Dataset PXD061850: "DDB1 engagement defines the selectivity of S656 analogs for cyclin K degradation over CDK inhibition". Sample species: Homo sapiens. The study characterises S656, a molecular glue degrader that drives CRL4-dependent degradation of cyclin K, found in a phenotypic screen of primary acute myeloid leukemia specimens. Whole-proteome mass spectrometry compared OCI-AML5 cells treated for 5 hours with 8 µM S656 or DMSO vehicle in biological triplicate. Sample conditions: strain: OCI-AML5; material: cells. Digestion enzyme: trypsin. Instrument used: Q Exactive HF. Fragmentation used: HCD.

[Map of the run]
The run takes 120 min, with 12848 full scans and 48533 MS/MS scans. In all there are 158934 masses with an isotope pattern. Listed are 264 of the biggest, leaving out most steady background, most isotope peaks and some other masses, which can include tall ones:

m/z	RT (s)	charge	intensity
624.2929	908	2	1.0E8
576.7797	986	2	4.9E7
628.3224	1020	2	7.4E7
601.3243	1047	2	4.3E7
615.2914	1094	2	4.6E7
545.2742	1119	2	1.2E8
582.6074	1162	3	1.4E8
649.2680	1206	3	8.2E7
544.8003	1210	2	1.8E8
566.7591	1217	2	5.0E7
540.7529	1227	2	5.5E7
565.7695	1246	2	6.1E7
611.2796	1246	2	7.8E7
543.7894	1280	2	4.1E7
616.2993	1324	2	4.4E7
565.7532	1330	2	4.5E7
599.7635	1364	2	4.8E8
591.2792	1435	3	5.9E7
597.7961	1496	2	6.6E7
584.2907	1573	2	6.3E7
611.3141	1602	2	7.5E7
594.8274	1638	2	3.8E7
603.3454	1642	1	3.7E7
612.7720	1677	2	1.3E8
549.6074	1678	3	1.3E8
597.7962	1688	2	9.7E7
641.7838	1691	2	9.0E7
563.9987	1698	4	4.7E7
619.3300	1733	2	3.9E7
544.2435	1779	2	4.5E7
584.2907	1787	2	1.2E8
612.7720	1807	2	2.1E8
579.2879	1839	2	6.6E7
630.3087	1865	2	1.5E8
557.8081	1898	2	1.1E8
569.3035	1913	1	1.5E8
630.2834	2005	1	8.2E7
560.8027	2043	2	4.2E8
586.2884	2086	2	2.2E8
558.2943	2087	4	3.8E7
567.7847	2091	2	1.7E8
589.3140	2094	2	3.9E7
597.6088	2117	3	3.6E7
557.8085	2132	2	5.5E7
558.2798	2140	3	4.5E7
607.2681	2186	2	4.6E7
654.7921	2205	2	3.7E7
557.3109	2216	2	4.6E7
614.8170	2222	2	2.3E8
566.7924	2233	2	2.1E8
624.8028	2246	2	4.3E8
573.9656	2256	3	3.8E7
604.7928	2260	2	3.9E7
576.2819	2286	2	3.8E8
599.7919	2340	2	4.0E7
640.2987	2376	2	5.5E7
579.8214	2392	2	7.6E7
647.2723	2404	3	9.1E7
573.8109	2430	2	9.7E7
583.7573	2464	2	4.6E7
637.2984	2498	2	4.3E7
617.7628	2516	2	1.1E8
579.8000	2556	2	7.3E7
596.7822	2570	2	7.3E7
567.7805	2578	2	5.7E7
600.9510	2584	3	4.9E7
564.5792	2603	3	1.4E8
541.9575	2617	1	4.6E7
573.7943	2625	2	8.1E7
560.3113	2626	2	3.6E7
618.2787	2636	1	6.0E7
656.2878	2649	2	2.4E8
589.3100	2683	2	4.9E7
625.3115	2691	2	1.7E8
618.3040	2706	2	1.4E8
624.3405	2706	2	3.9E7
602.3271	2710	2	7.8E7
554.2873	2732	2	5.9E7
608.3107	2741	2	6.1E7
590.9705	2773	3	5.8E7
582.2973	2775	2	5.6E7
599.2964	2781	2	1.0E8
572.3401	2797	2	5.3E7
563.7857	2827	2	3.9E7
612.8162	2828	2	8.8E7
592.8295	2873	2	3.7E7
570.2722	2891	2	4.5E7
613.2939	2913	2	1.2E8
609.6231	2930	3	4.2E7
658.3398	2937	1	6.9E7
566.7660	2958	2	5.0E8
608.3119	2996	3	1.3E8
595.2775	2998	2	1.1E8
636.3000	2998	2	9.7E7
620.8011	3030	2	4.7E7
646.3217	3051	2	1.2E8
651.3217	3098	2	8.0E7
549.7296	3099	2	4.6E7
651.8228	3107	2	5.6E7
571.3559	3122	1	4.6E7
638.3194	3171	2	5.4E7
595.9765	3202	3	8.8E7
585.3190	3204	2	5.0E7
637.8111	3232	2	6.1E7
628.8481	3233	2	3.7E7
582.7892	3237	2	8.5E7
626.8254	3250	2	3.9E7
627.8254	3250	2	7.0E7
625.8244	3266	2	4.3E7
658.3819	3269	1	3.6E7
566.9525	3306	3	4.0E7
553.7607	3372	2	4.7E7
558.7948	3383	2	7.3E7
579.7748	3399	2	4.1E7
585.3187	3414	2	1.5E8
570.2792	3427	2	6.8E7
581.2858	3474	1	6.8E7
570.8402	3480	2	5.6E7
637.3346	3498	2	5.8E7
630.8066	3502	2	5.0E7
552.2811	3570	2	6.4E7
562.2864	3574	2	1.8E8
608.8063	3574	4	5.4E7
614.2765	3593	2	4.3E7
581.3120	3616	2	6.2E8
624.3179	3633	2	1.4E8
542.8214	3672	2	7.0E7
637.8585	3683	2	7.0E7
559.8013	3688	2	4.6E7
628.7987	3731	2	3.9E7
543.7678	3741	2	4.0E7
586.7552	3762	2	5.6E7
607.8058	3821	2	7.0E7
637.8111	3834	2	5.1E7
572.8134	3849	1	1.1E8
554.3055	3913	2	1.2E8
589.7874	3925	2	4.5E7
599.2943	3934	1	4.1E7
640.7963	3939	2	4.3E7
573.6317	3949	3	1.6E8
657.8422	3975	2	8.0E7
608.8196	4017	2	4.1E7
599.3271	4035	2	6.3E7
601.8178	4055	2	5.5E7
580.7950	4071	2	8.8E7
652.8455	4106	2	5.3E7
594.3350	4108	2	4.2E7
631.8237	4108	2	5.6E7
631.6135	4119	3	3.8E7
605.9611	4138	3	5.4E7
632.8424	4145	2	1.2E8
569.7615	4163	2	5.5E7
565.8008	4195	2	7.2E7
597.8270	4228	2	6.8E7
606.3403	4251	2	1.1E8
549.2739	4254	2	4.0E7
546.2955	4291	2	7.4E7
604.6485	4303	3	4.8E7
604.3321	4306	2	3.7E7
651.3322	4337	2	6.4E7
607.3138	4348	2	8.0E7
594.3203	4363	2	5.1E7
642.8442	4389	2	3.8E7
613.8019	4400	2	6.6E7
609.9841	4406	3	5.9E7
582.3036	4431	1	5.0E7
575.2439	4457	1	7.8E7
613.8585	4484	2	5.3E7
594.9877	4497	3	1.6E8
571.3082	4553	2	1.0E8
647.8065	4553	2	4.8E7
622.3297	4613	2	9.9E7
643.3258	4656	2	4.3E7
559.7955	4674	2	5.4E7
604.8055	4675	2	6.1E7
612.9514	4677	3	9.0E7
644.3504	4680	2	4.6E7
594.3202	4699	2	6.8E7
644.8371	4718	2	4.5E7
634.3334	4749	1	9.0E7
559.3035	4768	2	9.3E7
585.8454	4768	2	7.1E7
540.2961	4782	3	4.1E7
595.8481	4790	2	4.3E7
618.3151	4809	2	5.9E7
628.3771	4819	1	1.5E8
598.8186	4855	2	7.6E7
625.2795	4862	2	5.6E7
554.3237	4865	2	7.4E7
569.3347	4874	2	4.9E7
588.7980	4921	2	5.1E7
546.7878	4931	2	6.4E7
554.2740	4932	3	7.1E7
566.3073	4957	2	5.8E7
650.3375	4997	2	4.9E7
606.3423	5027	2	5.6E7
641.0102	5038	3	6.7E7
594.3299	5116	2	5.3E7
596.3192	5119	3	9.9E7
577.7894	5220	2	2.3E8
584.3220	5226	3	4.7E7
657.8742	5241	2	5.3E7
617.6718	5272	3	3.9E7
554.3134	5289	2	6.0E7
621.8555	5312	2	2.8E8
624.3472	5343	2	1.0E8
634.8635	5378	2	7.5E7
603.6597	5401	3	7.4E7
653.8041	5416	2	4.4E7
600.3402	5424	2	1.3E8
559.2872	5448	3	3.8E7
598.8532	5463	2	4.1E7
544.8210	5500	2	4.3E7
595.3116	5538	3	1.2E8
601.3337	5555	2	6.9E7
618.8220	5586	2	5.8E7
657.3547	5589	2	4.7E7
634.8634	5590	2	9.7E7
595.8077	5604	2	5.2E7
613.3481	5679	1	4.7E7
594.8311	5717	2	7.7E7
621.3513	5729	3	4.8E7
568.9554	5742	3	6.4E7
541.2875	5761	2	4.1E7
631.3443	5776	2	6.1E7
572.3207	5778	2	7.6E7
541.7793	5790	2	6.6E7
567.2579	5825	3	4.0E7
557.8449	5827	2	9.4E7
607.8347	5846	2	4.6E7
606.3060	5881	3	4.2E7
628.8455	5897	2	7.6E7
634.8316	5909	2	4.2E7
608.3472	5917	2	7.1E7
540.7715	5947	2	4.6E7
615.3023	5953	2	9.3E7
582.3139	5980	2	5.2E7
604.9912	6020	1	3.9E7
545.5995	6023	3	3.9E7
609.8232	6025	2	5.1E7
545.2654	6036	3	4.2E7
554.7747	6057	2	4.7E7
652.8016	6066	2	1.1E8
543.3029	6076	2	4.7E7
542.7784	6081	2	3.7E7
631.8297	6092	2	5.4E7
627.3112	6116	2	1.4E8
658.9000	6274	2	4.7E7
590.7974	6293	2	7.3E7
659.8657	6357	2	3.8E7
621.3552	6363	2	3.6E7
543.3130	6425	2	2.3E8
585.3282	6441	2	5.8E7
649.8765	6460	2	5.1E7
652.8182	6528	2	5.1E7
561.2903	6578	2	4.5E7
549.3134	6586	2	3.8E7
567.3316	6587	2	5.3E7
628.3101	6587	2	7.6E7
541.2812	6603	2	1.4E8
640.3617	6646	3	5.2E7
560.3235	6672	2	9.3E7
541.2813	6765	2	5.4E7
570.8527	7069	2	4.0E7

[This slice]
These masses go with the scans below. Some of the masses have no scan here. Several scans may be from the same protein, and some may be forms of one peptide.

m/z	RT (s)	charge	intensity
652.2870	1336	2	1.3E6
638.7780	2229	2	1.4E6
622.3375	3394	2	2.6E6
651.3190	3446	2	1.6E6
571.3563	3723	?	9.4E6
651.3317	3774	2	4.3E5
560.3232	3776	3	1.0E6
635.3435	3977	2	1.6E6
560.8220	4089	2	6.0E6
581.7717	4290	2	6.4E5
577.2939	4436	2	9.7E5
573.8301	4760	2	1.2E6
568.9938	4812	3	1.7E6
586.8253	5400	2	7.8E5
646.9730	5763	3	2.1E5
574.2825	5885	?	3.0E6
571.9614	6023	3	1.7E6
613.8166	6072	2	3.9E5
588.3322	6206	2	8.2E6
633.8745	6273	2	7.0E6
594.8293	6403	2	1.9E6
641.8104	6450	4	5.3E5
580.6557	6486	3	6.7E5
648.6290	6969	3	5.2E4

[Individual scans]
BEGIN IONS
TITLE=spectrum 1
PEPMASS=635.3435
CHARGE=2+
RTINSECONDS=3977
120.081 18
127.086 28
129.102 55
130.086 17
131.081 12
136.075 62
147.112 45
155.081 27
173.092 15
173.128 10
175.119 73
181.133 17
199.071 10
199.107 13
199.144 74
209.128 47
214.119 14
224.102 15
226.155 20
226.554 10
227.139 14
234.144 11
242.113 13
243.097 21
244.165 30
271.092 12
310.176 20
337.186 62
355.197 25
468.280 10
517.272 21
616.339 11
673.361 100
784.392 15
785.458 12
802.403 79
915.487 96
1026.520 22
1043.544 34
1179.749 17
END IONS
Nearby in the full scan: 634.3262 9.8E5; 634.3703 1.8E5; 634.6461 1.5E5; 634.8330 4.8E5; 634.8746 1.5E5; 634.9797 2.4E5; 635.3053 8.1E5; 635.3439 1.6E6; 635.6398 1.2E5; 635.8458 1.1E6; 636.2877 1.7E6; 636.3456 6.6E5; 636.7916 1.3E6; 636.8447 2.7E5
Match: [Delta:H(2)C(2)]-LSQLEGVNVER
Chance of being right: 0.85
Source protein: Vacuolar protein sorting-associated protein 35 (VPS35, Q96QK1)
Ion assignments: 175.119 y1+, 199.144 a2+, 209.128 b2-H2O+, 214.119 int VN, 227.139 b2+, 337.186 y6++, 355.197 b3+, 468.280 b4+, 517.272 y4+, 616.339 y5+, 673.361 y6+, 784.392 y7-H2O+, 802.403 y7+, 915.487 y8+, 1026.520 y9-NH3+, 1043.544 y9+

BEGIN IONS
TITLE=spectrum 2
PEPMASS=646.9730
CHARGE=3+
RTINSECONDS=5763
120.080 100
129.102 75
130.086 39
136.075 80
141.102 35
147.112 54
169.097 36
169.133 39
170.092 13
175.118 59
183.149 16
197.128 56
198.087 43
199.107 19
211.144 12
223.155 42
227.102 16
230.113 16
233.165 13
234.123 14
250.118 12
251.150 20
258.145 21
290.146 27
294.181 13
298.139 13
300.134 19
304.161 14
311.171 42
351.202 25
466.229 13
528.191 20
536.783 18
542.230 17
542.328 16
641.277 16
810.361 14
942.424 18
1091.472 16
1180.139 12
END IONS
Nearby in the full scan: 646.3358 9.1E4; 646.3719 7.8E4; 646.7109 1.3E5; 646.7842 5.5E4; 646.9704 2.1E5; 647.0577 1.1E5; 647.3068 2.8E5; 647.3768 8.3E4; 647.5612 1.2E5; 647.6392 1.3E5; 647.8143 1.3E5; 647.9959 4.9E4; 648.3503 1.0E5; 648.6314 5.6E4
Match: [Delta:H(2)C(2)]-IGNFLNYGSHTGDADGFK
Chance of being right: 0.40
Source protein: Inverted formin-2 (INF2, Q27J81), if the peptide is right
Ion assignments: 120.080 immonium F, 129.102 y1-H2O+, 130.086 y1-NH3+, 136.075 immonium Y, 147.112 y1+, 169.133 a2+, 197.128 b2+, 294.181 y2+, 311.171 b3+, 351.202 y3+, 466.229 y4+, 810.361 y8+, 1091.472 y11+

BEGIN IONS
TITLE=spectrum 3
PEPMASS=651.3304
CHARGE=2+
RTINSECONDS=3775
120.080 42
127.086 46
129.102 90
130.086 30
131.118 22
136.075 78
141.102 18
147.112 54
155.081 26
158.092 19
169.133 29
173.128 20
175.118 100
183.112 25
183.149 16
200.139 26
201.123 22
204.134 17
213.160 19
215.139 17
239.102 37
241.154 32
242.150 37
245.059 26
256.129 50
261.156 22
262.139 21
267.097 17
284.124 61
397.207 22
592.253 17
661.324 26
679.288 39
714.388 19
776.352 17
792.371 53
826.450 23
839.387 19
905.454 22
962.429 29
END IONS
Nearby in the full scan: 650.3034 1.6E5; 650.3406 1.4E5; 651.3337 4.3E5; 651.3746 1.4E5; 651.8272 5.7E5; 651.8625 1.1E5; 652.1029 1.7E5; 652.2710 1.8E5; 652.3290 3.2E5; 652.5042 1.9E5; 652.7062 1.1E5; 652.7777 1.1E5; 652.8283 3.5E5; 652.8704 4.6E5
Match: [Delta:H(2)C(2)]-QELILSNSEDK
Chance of being right: 0.90
Source protein: Coatomer subunit alpha (COPA, P53621)
Ion assignments: 127.086 a1+, 129.102 y1-H2O+, 130.086 y1-NH3+, 147.112 y1+, 155.081 b1+, 256.129 a2+, 262.139 y2+, 267.097 b2-NH3+, 284.124 b2+, 397.207 b3+, 592.253 y5+, 679.288 y6+, 792.371 y7+, 905.454 y8+

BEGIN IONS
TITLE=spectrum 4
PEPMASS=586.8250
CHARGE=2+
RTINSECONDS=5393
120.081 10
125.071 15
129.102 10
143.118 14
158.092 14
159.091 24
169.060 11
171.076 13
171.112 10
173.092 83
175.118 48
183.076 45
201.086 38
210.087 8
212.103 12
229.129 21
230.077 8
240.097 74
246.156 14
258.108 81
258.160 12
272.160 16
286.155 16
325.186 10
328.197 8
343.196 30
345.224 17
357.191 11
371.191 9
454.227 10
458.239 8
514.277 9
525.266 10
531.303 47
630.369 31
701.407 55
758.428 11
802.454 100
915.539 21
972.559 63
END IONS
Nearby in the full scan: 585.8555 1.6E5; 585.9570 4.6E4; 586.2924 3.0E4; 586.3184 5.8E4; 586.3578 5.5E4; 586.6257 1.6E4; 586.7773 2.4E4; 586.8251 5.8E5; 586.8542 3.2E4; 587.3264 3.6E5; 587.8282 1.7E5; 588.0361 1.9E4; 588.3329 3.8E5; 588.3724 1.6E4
Match: [Delta:H(2)C(2)]-SSGLTAVWVAR
Chance of being right: 0.90
Source protein: Coatomer subunit alpha (COPA, P53621)
Ion assignments: 143.118 int GL-CO, 158.092 y1-NH3+, 159.091 immonium W, 171.112 int GL, 173.092 a2+, 175.118 y1+, 183.076 b2-H2O+, 201.086 b2+, 229.129 y2-NH3+, 240.097 b3-H2O+, 246.156 y2+, 258.108 b3+, 258.160 int VW-CO, 272.160 int GLT, 286.155 int VW, 328.197 y3-NH3+, 343.196 a4+, 345.224 y3+, 357.191 int AVW, 371.191 b4+, 454.227 b5-H2O+, 458.239 int TAVW, 514.277 y4-NH3+, 525.266 b6-H2O+, 531.303 y4+, 630.369 y5+, 701.407 y6+, 802.454 y7+, 915.539 y8+, 972.559 y9+

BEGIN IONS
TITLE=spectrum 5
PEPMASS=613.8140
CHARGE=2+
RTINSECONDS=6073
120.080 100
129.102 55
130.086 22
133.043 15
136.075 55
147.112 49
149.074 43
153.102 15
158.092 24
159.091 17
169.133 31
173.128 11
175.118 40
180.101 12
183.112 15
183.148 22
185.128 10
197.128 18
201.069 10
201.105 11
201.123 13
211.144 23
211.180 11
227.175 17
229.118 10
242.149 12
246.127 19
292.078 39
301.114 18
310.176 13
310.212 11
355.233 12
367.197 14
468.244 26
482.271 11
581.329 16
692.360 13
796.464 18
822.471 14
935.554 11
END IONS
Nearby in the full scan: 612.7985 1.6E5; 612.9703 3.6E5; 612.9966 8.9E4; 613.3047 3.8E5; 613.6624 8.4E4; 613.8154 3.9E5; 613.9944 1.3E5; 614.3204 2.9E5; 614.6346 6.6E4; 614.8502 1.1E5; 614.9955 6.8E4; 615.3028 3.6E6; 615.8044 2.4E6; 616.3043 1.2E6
Match: MC[Carbamidomethyl]LLQITGYK
Chance of being right: 0.90
Source protein: ELMO domain-containing protein 2 (ELMOD2, Q8IZ81)
Ion assignments: 129.102 y1-H2O+, 130.086 y1-NH3+, 133.043 immonium C(cam), 136.075 immonium Y, 147.112 y1+, 292.078 b2+, 310.176 y2+, 355.233 int LLQ, 367.197 y3+, 468.244 y4+, 581.329 y5+, 692.360 y6-NH3+, 822.471 y7+, 935.554 y8+

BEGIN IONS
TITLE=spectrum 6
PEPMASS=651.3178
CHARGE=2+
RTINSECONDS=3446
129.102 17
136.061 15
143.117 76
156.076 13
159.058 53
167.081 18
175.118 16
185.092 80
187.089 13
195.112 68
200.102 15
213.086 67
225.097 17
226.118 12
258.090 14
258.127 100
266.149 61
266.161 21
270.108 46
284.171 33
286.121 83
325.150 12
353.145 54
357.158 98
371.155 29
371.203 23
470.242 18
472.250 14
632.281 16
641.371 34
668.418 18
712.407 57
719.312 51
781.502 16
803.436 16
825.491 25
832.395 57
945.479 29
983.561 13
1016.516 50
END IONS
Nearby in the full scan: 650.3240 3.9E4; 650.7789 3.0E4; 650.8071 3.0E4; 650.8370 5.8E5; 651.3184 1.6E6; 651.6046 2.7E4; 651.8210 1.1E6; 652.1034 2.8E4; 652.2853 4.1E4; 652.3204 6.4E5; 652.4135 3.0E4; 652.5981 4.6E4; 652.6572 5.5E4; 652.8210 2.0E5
Match: [Delta:H(2)C(2)]-VC[Carbamidomethyl]ALLSC[Carbamidomethyl]TSHK
Chance of being right: 0.85
Source protein: Aldo-keto reductase family 1 member B1 (AKR1B1, P15121)
Ion assignments: 129.102 y1-H2O+, 258.127 a2+, 266.161 y2-H2O+, 284.171 y2+, 286.121 b2+, 357.158 b3+, 371.203 y3+, 470.242 b4+, 472.250 y4+, 632.281 y5+, 719.312 y6+, 832.395 y7+, 945.479 y8+, 1016.516 y9+

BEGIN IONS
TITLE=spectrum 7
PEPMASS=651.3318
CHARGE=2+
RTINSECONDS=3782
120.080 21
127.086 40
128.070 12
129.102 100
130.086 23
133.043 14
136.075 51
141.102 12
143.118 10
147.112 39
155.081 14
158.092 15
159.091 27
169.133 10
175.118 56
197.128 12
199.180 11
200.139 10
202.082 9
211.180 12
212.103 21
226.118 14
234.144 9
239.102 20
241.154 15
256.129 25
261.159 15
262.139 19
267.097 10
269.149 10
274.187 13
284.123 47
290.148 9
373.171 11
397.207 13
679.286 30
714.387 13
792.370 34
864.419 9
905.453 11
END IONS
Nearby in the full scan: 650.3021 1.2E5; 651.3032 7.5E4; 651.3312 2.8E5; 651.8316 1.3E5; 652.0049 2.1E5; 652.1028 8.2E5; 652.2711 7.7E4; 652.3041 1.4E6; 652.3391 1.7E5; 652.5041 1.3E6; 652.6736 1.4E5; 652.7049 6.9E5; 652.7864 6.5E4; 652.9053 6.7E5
The same precursor as scan 3 and at about the same time. Shared peaks include scan 3's b1+, b2+, b3+, y1+, y2+, y6+, y7+ and y8+.
Match: [Delta:H(2)C(2)]-QELILSNSEDK
Chance of being right: 0.90
Source protein: Coatomer subunit alpha (COPA, P53621)
Ion assignments: 127.086 a1+, 129.102 y1-H2O+, 130.086 y1-NH3+, 147.112 y1+, 155.081 b1+, 256.129 a2+, 262.139 y2+, 267.097 b2-NH3+, 284.123 b2+, 373.171 y3-H2O+, 397.207 b3+, 679.286 y6+, 792.370 y7+, 905.453 y8+

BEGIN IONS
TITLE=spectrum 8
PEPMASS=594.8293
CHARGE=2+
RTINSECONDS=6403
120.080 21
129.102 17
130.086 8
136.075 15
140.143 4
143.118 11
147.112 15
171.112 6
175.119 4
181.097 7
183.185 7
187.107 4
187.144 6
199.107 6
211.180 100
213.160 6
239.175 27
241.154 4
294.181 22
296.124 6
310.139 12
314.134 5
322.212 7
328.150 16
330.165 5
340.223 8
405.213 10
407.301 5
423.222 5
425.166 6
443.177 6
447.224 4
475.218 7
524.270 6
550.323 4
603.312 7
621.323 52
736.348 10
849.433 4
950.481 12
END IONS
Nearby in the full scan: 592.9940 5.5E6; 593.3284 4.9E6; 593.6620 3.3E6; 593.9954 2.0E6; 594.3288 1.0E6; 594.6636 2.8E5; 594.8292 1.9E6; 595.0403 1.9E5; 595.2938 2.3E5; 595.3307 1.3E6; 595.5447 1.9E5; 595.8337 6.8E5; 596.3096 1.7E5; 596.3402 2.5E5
Match: [Delta:H(2)C(2)]-VLTIDPTEFK
Chance of being right: 0.80
Source protein: Coatomer subunit alpha (COPA, P53621), if the peptide is right
Ion assignments: 120.080 immonium F, 129.102 y1-H2O+, 130.086 y1-NH3+, 147.112 y1+, 171.112 int PT-CO, 181.097 int PT-H2O, 199.107 int PT, 211.180 a2+, 239.175 b2+, 294.181 y2+, 296.124 int DPT-H2O, 310.139 int PTE-H2O, 314.134 int DPT, 322.212 b3-H2O+, 328.150 int PTE, 330.165 int TID, 340.223 b3+, 405.213 y3-H2O+, 423.222 y3+, 443.177 int DPTE, 475.218 int PTEF, 524.270 y4+, 550.323 b5-H2O+, 603.312 y5-H2O+, 621.323 y5+, 736.348 y6+, 849.433 y7+, 950.481 y8+

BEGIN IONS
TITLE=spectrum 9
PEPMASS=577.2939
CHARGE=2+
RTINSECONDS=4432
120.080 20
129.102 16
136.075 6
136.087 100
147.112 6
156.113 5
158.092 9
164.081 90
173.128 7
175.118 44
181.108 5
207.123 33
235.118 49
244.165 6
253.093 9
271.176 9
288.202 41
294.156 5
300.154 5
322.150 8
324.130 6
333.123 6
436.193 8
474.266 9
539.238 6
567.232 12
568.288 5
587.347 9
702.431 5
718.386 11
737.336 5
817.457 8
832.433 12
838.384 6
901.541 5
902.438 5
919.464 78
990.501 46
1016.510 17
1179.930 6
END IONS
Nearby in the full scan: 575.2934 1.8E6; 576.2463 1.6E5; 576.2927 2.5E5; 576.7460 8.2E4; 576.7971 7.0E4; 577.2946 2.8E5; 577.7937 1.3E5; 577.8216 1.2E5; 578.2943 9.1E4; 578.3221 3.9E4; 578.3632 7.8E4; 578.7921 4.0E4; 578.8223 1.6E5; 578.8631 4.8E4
Match: [Delta:H(2)C(2)]-HASNMLGELR
Chance of being right: 0.85
Source protein: Vacuolar protein sorting-associated protein 35 (VPS35, Q96QK1)
Ion assignments: 136.087 a1+, 158.092 y1-NH3+, 164.081 b1+, 175.118 y1+, 207.123 a2+, 235.118 b2+, 271.176 y2-NH3+, 288.202 y2+, 294.156 a3+, 300.154 int LGE, 322.150 b3+, 333.123 int SNM, 436.193 b4+, 474.266 y4+, 539.238 a5+, 567.232 b5+, 568.288 prec-H2O++, 587.347 y5+, 718.386 y6+, 737.336 b7+, 832.433 y7+, 902.438 y8-NH3+, 919.464 y8+, 990.501 y9+

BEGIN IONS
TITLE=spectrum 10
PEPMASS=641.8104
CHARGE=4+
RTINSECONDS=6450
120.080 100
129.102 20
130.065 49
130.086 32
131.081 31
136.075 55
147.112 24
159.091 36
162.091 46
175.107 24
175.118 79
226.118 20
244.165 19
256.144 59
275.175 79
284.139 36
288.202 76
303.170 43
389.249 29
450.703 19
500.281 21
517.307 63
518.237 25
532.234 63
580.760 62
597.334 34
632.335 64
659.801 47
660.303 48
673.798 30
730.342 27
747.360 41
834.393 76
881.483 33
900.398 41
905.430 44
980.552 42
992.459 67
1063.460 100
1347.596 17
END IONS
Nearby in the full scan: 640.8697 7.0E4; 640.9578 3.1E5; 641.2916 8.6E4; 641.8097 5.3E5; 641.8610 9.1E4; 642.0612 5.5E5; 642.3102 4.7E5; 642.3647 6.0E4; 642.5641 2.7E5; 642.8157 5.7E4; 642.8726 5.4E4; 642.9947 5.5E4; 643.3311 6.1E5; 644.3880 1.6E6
Match: TTFFHHEYPWILSASDDQTIR
Chance of being right: 0.99
Source protein: Coatomer subunit alpha (COPA, P53621)
Ion assignments: 120.080 immonium F, 136.075 immonium Y, 159.091 immonium W, 175.107 a2+, 175.118 y1+, 256.144 int PW-CO, 284.139 int PW, 288.202 y2+, 389.249 y3+, 450.703 b7++, 500.281 y4-NH3+, 517.307 y4+, 532.234 b8++, 580.760 b9++, 597.334 int PWILS, 632.335 y5+, 673.798 b10++, 730.342 b11++, 747.360 y6+, 834.393 y7+, 900.398 b7+, 905.430 y8+, 992.459 y9+, 1063.460 b8+

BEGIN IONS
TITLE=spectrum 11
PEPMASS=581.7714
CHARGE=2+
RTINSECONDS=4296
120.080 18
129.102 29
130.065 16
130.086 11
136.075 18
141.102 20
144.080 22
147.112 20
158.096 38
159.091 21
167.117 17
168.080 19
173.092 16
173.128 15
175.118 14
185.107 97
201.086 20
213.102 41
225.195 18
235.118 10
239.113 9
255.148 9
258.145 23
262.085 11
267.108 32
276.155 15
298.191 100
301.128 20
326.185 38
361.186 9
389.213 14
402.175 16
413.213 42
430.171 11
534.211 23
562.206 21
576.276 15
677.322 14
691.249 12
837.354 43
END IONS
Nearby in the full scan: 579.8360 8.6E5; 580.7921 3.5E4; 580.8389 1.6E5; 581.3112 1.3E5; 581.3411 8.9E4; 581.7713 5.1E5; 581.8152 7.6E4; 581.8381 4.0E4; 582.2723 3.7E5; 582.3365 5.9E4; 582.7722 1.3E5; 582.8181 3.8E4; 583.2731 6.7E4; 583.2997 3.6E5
Match: [Delta:H(2)C(2)]-LWC[Carbamidomethyl]TYHEK
Chance of being right: 0.85
Source protein: Aldo-keto reductase family 1 member B1 (AKR1B1, P15121)
Ion assignments: 129.102 y1-H2O+, 130.086 y1-NH3+, 136.075 immonium Y, 147.112 y1+, 159.091 immonium W, 258.145 y2-H2O+, 276.155 y2+, 298.191 a2+, 326.185 b2+, 402.175 int TYH, 413.213 y3+, 430.171 int YHE, 562.206 int C[Carbamidomethyl]TYH, 576.276 y4+, 677.322 y5+, 837.354 y6+

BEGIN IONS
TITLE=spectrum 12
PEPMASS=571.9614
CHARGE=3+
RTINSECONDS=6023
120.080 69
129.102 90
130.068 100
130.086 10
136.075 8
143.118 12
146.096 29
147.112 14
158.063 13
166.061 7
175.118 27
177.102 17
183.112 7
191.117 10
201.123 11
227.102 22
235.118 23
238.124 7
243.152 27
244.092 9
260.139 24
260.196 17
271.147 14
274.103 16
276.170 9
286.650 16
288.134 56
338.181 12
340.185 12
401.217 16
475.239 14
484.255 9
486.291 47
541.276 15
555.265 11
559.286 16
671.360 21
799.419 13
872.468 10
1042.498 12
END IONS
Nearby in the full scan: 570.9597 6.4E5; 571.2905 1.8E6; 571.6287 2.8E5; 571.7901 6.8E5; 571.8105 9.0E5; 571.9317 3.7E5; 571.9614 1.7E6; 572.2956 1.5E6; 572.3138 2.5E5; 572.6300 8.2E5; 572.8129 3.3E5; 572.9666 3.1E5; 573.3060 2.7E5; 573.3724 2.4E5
Match: [Delta:H(2)C(2)]-FNLTGLNEQVPHYR
Chance of being right: 0.90
Source protein: Casein kinase II subunit beta (CSNK2B, P67870)
Ion assignments: 120.080 immonium F, 136.075 immonium Y, 146.096 a1+, 175.118 y1+, 235.118 int PH, 238.124 y3++, 244.092 int NE, 260.139 a2+, 286.650 y4++, 288.134 b2+, 338.181 y2+, 401.217 b3+, 475.239 y3+, 484.255 b4-H2O+, 541.276 b5-H2O+, 555.265 y4-NH3+, 559.286 b5+, 671.360 y5+, 799.419 y6+, 1042.498 y8+

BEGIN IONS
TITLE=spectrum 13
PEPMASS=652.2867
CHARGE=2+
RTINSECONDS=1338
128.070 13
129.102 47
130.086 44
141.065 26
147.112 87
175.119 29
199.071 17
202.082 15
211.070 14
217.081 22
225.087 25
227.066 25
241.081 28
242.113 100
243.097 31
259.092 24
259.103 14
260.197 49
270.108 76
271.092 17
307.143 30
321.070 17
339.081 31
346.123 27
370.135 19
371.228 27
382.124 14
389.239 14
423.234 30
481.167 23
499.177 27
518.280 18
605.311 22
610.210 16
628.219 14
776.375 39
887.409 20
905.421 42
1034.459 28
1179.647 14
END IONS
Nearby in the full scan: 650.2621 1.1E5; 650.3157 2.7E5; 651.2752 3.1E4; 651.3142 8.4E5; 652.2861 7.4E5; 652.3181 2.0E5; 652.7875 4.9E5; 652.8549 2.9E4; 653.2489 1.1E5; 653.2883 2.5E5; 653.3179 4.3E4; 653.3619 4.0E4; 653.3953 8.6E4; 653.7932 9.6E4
Match: [Delta:H(2)C(2)]-NEEEGNSEEIK
Chance of being right: 0.85
Source protein: CAAX prenyl protease 1 homolog (ZMPSTE24, O75844)
Ion assignments: 129.102 y1-H2O+, 130.086 y1-NH3+, 141.065 b1+, 147.112 y1+, 199.071 int SE-H2O, 202.082 int NS, 217.081 int SE, 241.081 int EE-H2O, 242.113 a2+, 259.092 int EE, 259.103 int GNS, 260.197 y2+, 270.108 b2+, 346.123 int SEE, 371.228 y3-H2O+, 382.124 b3-NH3+, 389.239 y3+, 518.280 y4+, 605.311 y5+, 776.375 y7+, 887.409 y8-H2O+, 905.421 y8+, 1034.459 y9+

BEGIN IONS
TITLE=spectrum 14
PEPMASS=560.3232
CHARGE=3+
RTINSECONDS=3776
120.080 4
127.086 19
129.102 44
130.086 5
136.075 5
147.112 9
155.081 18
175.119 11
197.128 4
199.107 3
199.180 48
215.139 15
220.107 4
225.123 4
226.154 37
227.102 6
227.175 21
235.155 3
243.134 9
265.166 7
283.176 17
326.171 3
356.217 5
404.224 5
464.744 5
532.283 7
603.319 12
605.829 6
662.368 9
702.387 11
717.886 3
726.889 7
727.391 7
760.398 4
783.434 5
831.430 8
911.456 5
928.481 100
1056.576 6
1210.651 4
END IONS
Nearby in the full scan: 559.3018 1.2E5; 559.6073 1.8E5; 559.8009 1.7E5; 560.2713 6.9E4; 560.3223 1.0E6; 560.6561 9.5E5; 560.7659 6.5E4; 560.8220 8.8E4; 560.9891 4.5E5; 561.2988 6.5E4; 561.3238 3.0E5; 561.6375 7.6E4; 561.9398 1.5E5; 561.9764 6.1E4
Match: LLELGPKPEVAQQTR
Chance of being right: 0.99
Source protein: Coatomer subunit alpha (COPA, P53621)
Ion assignments: 127.086 int GP-CO, 155.081 int GP, 175.119 y1+, 199.107 int PE-CO, 199.180 a2+, 215.139 int LE-CO, 225.123 int LE-H2O, 226.154 int PK, 227.102 int PE, 227.175 b2+, 243.134 int LE, 283.176 int GPK, 326.171 int PEV, 356.217 b3+, 404.224 y3+, 464.744 y8++, 532.283 y4+, 603.319 y5+, 605.829 y11++, 662.368 y12++, 702.387 y6+, 717.886 y13-H2O++, 726.889 y13++, 727.391 y13++ iso1, 783.434 y14++, 831.430 y7+, 911.456 y8-NH3+, 928.481 y8+, 1056.576 y9+, 1210.651 y11+

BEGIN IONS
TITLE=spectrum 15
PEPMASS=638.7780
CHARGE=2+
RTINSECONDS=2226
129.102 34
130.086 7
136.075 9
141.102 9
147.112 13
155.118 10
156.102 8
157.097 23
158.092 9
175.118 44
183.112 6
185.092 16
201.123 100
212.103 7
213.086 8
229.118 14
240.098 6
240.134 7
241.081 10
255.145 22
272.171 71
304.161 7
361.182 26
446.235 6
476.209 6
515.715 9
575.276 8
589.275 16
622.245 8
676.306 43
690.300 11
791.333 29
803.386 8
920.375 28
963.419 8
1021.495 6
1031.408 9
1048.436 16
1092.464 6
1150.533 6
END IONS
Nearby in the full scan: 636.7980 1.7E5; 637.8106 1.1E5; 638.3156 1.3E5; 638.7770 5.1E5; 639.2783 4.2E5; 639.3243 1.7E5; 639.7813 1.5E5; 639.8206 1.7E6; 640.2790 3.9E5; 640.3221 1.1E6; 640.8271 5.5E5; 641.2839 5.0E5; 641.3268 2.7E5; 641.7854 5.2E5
Match: DIQEDSGMEPR
Chance of being right: 0.99
Source protein: CAAX prenyl protease 1 homolog (ZMPSTE24, O75844)
Ion assignments: 158.092 y1-NH3+, 175.118 y1+, 201.123 a2+, 229.118 b2+, 255.145 y2-NH3+, 272.171 y2+, 515.715 y9-H2O++, 589.275 y5+, 676.306 y6+, 791.333 y7+, 920.375 y8+, 1031.408 y9-NH3+, 1048.436 y9+

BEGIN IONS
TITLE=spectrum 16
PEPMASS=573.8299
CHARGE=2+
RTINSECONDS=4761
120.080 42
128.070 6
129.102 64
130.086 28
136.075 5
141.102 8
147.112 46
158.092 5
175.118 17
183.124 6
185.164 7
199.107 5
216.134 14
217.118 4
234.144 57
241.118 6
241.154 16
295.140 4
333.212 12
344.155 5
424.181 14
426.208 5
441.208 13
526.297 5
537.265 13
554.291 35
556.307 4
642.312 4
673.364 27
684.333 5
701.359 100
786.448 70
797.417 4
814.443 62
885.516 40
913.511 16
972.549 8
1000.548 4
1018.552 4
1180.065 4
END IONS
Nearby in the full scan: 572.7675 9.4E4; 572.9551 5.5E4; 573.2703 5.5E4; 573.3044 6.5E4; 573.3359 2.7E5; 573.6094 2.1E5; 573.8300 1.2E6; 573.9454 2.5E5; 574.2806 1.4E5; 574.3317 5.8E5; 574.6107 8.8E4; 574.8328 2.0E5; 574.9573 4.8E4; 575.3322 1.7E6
Match: [Delta:H(2)C(2)]-REELFIVSK
Chance of being right: 0.85
Source protein: Aldo-keto reductase family 1 member B1 (AKR1B1, P15121)
Ion assignments: 120.080 immonium F, 129.102 y1-H2O+, 130.086 y1-NH3+, 147.112 y1+, 183.124 b1+, 216.134 y2-H2O+, 217.118 y2-NH3+, 234.144 y2+, 295.140 b2-NH3+, 333.212 y3+, 424.181 b3-NH3+, 441.208 b3+, 526.297 a4+, 537.265 b4-NH3+, 554.291 b4+, 673.364 a5+, 684.333 b5-NH3+, 701.359 b5+, 786.448 a6+, 797.417 b6-NH3+, 814.443 b6+, 885.516 a7+, 913.511 b7+, 972.549 a8+, 1000.548 b8+

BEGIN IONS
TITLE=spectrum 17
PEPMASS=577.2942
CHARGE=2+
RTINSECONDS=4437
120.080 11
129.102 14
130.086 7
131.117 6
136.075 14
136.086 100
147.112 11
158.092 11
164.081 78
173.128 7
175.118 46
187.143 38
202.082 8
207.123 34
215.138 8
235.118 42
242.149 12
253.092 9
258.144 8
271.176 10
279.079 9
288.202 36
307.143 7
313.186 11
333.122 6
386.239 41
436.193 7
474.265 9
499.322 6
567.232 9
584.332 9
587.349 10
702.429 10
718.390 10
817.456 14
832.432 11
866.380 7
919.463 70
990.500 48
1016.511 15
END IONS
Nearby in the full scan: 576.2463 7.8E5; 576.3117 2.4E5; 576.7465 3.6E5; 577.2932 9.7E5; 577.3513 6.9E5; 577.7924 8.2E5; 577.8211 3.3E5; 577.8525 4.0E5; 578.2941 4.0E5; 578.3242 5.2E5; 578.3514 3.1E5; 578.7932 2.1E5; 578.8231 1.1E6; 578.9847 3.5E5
Same precursor as scan 9 and at about the same time. Shared peaks include that scan's y1+, y2+, y4+, y5+, y6+, y7+, y8+ and y9+.
Match: [Delta:H(2)C(2)]-HASNMLGELR
Chance of being right: 0.85
Source protein: Vacuolar protein sorting-associated protein 35 (VPS35, Q96QK1)
Ion assignments: 136.086 a1+, 158.092 y1-NH3+, 164.081 b1+, 175.118 y1+, 202.082 int SN, 207.123 a2+, 235.118 b2+, 271.176 y2-NH3+, 288.202 y2+, 333.122 int SNM, 436.193 b4+, 474.265 y4+, 567.232 b5+, 587.349 y5+, 718.390 y6+, 832.432 y7+, 866.380 b8+, 919.463 y8+, 990.500 y9+

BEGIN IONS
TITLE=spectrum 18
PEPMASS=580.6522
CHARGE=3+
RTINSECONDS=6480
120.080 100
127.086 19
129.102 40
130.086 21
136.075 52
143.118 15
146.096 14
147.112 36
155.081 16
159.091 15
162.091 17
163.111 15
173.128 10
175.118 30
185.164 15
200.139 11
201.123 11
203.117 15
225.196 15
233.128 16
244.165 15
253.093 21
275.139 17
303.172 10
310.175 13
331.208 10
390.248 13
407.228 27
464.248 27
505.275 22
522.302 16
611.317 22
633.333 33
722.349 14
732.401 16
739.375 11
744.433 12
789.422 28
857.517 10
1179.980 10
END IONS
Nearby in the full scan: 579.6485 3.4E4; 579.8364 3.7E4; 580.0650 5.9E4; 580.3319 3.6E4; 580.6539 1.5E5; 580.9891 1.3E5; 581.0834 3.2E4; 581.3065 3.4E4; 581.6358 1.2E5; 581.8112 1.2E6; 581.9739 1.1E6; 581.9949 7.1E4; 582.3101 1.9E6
Match: [Delta:H(2)C(2)]-LLHDQVGVIQFGPYK
Chance of being right: 0.90
Source protein: Coatomer subunit alpha (COPA, P53621)
Ion assignments: 120.080 immonium F, 127.086 int GP-CO, 129.102 y1-H2O+, 130.086 y1-NH3+, 136.075 immonium Y, 147.112 y1+, 155.081 int GP, 225.196 a2+, 253.093 int HD, 310.175 y2+, 390.248 b3+, 407.228 y3+, 464.248 y4+, 505.275 b4+, 611.317 y5+, 633.333 b5+, 722.349 y6-NH3+, 732.401 b6+, 739.375 y6+, 789.422 b7+

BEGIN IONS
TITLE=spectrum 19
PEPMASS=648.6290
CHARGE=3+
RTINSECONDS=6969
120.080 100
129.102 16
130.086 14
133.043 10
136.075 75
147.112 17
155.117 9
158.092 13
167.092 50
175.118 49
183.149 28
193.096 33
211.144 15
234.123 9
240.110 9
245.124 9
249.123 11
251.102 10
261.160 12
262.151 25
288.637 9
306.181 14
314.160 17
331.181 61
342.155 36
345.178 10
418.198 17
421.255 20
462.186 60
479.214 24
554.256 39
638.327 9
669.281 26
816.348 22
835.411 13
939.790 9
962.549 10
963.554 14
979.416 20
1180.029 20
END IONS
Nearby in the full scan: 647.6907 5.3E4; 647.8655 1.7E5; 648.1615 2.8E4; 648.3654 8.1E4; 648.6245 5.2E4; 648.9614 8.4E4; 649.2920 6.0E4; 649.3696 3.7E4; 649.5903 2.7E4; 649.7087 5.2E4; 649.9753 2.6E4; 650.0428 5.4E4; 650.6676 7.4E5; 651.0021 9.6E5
Match: [Carbamidomethyl]-HFHPLFEYFDYESR
Chance of being right: 0.40
Competing matches: H[Carbamidomethyl]FHPLFEYFDYESR (confidence 0.30)
Source protein: Vacuolar protein sorting-associated protein 35 (VPS35, Q96QK1), if the peptide is right
Ion assignments, taking the likeliest candidate: 120.080 immonium F, 136.075 immonium Y, 158.092 y1-NH3+, 167.092 a1+, 175.118 y1+, 183.149 int PL-CO, 211.144 int PL, 240.110 b3++, 245.124 y2-NH3+, 261.160 int LF, 262.151 y2+, 288.637 b4++, 314.160 a2+, 342.155 b2+, 345.178 b5++, 479.214 b3+, 554.256 y4+, 669.281 y5+, 816.348 y6+, 979.416 y7+

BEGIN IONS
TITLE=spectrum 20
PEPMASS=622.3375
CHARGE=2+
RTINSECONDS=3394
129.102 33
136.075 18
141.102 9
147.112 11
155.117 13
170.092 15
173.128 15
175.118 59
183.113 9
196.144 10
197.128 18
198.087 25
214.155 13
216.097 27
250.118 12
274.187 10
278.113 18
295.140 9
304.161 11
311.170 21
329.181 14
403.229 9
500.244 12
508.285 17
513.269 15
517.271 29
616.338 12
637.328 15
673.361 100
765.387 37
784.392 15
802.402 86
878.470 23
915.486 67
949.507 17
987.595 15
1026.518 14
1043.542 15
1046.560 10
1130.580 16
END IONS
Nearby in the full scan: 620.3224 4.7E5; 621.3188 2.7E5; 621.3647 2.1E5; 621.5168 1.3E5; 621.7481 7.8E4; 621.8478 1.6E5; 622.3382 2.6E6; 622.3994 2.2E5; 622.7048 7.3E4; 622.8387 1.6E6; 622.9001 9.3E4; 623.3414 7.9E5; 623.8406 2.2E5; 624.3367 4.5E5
Against scan 1, the neutral mass is about 26.01 Da lighter. Shared peaks include scan 1's y1+, y4+, y5+, y6+, y7+, y8+ and y9+. Shifted by that mass: that scan's b3+ to 329.181.
Match: LSQLEGVNVER
Chance of being right: 0.99
Source protein: Vacuolar protein sorting-associated protein 35 (VPS35, Q96QK1)
Ion assignments: 173.128 a2+, 175.118 y1+, 183.113 b2-H2O+, 198.087 int SQ-H2O, 216.097 int SQ, 304.161 y2+, 311.170 b3-H2O+, 329.181 b3+, 403.229 y3+, 500.244 y4-NH3+, 513.269 y9-H2O++, 517.271 y4+, 616.338 y5+, 673.361 y6+, 784.392 y7-H2O+, 802.402 y7+, 915.486 y8+, 1026.518 y9-NH3+, 1043.542 y9+, 1130.580 y10+

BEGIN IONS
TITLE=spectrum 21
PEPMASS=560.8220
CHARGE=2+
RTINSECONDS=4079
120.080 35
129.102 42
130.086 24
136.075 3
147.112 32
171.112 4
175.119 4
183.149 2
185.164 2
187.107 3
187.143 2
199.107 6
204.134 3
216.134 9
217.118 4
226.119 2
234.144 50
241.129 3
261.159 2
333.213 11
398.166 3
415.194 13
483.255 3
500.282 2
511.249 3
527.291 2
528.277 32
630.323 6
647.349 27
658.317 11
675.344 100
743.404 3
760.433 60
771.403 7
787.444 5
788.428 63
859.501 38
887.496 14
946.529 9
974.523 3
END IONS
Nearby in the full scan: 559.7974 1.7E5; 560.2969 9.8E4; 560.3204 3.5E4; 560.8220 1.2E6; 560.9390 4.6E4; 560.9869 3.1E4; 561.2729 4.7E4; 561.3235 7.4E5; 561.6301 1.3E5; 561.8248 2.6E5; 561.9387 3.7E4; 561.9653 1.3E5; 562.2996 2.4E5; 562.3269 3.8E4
Against scan 16, the neutral mass is about 26.02 Da lighter. Recurring here: scan 16's y1+, y2+ and y3+. Shifted by that mass: that scan's b3+ to 415.194, b4+ to 528.277, b5+ to 675.344, b6+ to 788.428, b7+ to 887.496.
Match: REELFIVSK
Chance of being right: 0.99
Source protein: Aldo-keto reductase family 1 member B1 (AKR1B1, P15121)
Ion assignments: 120.080 immonium F, 129.102 y1-H2O+, 130.086 y1-NH3+, 147.112 y1+, 187.107 int VS, 216.134 y2-H2O+, 217.118 y2-NH3+, 234.144 y2+, 261.159 int LF, 333.213 y3+, 398.166 b3-NH3+, 415.194 b3+, 500.282 a4+, 511.249 b4-NH3+, 528.277 b4+, 647.349 a5+, 658.317 b5-NH3+, 675.344 b5+, 760.433 a6+, 771.403 b6-NH3+, 788.428 b6+, 859.501 a7+, 887.496 b7+, 946.529 y8-H2O+, 974.523 b8+

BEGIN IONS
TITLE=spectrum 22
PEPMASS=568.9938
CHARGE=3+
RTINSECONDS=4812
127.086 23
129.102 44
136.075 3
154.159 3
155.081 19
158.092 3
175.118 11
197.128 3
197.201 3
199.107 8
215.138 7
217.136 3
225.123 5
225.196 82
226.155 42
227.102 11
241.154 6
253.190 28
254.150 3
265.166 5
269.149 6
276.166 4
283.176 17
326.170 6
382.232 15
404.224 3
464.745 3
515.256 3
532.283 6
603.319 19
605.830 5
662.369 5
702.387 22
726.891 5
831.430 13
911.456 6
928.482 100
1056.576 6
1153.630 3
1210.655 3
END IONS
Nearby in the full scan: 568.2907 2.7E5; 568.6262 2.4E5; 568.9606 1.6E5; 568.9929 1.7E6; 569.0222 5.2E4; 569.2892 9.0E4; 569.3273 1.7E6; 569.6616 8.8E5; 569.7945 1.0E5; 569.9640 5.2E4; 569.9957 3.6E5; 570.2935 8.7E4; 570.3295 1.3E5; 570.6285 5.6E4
Compared with scan 14, the neutral mass is about 26.01 Da heavier. Shared peaks include scan 14's y7+, y8+, y8++, y9+, y11+, y11++, y12++ and y13++. Moved by the same mass: scan 14's b2+ to 253.190, b3+ to 382.232.
Match: [Delta:H(2)C(2)]-LLELGPKPEVAQQTR
Chance of being right: 0.85
Source protein: Coatomer subunit alpha (COPA, P53621)
Ion assignments: 127.086 int GP-CO, 155.081 int GP, 158.092 y1-NH3+, 175.118 y1+, 199.107 int PE-CO, 225.196 a2+, 226.155 int PK, 227.102 int PE, 253.190 b2+, 276.166 y2+, 283.176 int GPK, 326.170 int PEV, 382.232 b3+, 404.224 y3+, 464.745 y8++, 515.256 y4-NH3+, 532.283 y4+, 603.319 y5+, 605.830 y11++, 662.369 y12++, 702.387 y6+, 726.891 y13++, 831.430 y7+, 911.456 y8-NH3+, 928.482 y8+, 1056.576 y9+, 1153.630 y10+, 1210.655 y11+

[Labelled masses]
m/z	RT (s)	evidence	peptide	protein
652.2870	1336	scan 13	[Delta:H(2)C(2)]-NEEEGNSEEIK	ZMPSTE24
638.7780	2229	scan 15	DIQEDSGMEPR	ZMPSTE24
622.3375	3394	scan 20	LSQLEGVNVER	VPS35
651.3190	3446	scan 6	[Delta:H(2)C(2)]-VC[Carbamidomethyl]ALLSC[Carbamidomethyl]TSHK	AKR1B1
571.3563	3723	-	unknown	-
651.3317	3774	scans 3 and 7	[Delta:H(2)C(2)]-QELILSNSEDK	COPA
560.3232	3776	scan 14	LLELGPKPEVAQQTR	COPA
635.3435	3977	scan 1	[Delta:H(2)C(2)]-LSQLEGVNVER	VPS35
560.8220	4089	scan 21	REELFIVSK	AKR1B1
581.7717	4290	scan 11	[Delta:H(2)C(2)]-LWC[Carbamidomethyl]TYHEK	AKR1B1
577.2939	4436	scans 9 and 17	[Delta:H(2)C(2)]-HASNMLGELR	VPS35
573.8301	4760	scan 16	[Delta:H(2)C(2)]-REELFIVSK	AKR1B1
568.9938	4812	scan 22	[Delta:H(2)C(2)]-LLELGPKPEVAQQTR	COPA
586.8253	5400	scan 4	[Delta:H(2)C(2)]-SSGLTAVWVAR	COPA
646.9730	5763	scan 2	[Delta:H(2)C(2)]-IGNFLNYGSHTGDADGFK (only a guess)	INF2, if the peptide is right
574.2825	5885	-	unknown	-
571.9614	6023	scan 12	[Delta:H(2)C(2)]-FNLTGLNEQVPHYR	CSNK2B
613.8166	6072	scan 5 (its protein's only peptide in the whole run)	MC[Carbamidomethyl]LLQITGYK	ELMOD2 (rests on one peptide)
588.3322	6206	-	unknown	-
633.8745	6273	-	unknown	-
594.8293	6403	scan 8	[Delta:H(2)C(2)]-VLTIDPTEFK (uncertain)	COPA, if the peptide is right
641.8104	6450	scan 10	TTFFHHEYPWILSASDDQTIR	COPA
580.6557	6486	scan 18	[Delta:H(2)C(2)]-LLHDQVGVIQFGPYK	COPA
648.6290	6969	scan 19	[Carbamidomethyl]-HFHPLFEYFDYESR (only a guess)	VPS35, if the peptide is right

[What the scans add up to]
- Scans 1, 9, 17 and 20: 2 peptides of Vacuolar protein sorting-associated protein 35 (VPS35, Q96QK1). These scans cover residues 45-54 and 227-237 of its 796 residues. Scan 19 may belong here too.
- Scans 3, 4, 7, 10, 14, 18 and 22: 5 peptides of Coatomer subunit alpha (COPA, P53621). These scans cover residues 98-118, 261-271, 413-423, 942-956 and 1128-1142 of its 1224 residues. Scan 8 may belong here too.
- Scans 6, 11, 16 and 21: 3 peptides of Aldo-keto reductase family 1 member B1 (AKR1B1, P15121). These scans cover residues 70-86 and 298-308 of its 316 residues.
- Scans 13 and 15: 2 peptides of CAAX prenyl protease 1 homolog (ZMPSTE24, O75844). These scans cover residues 293-314 of its 475 residues.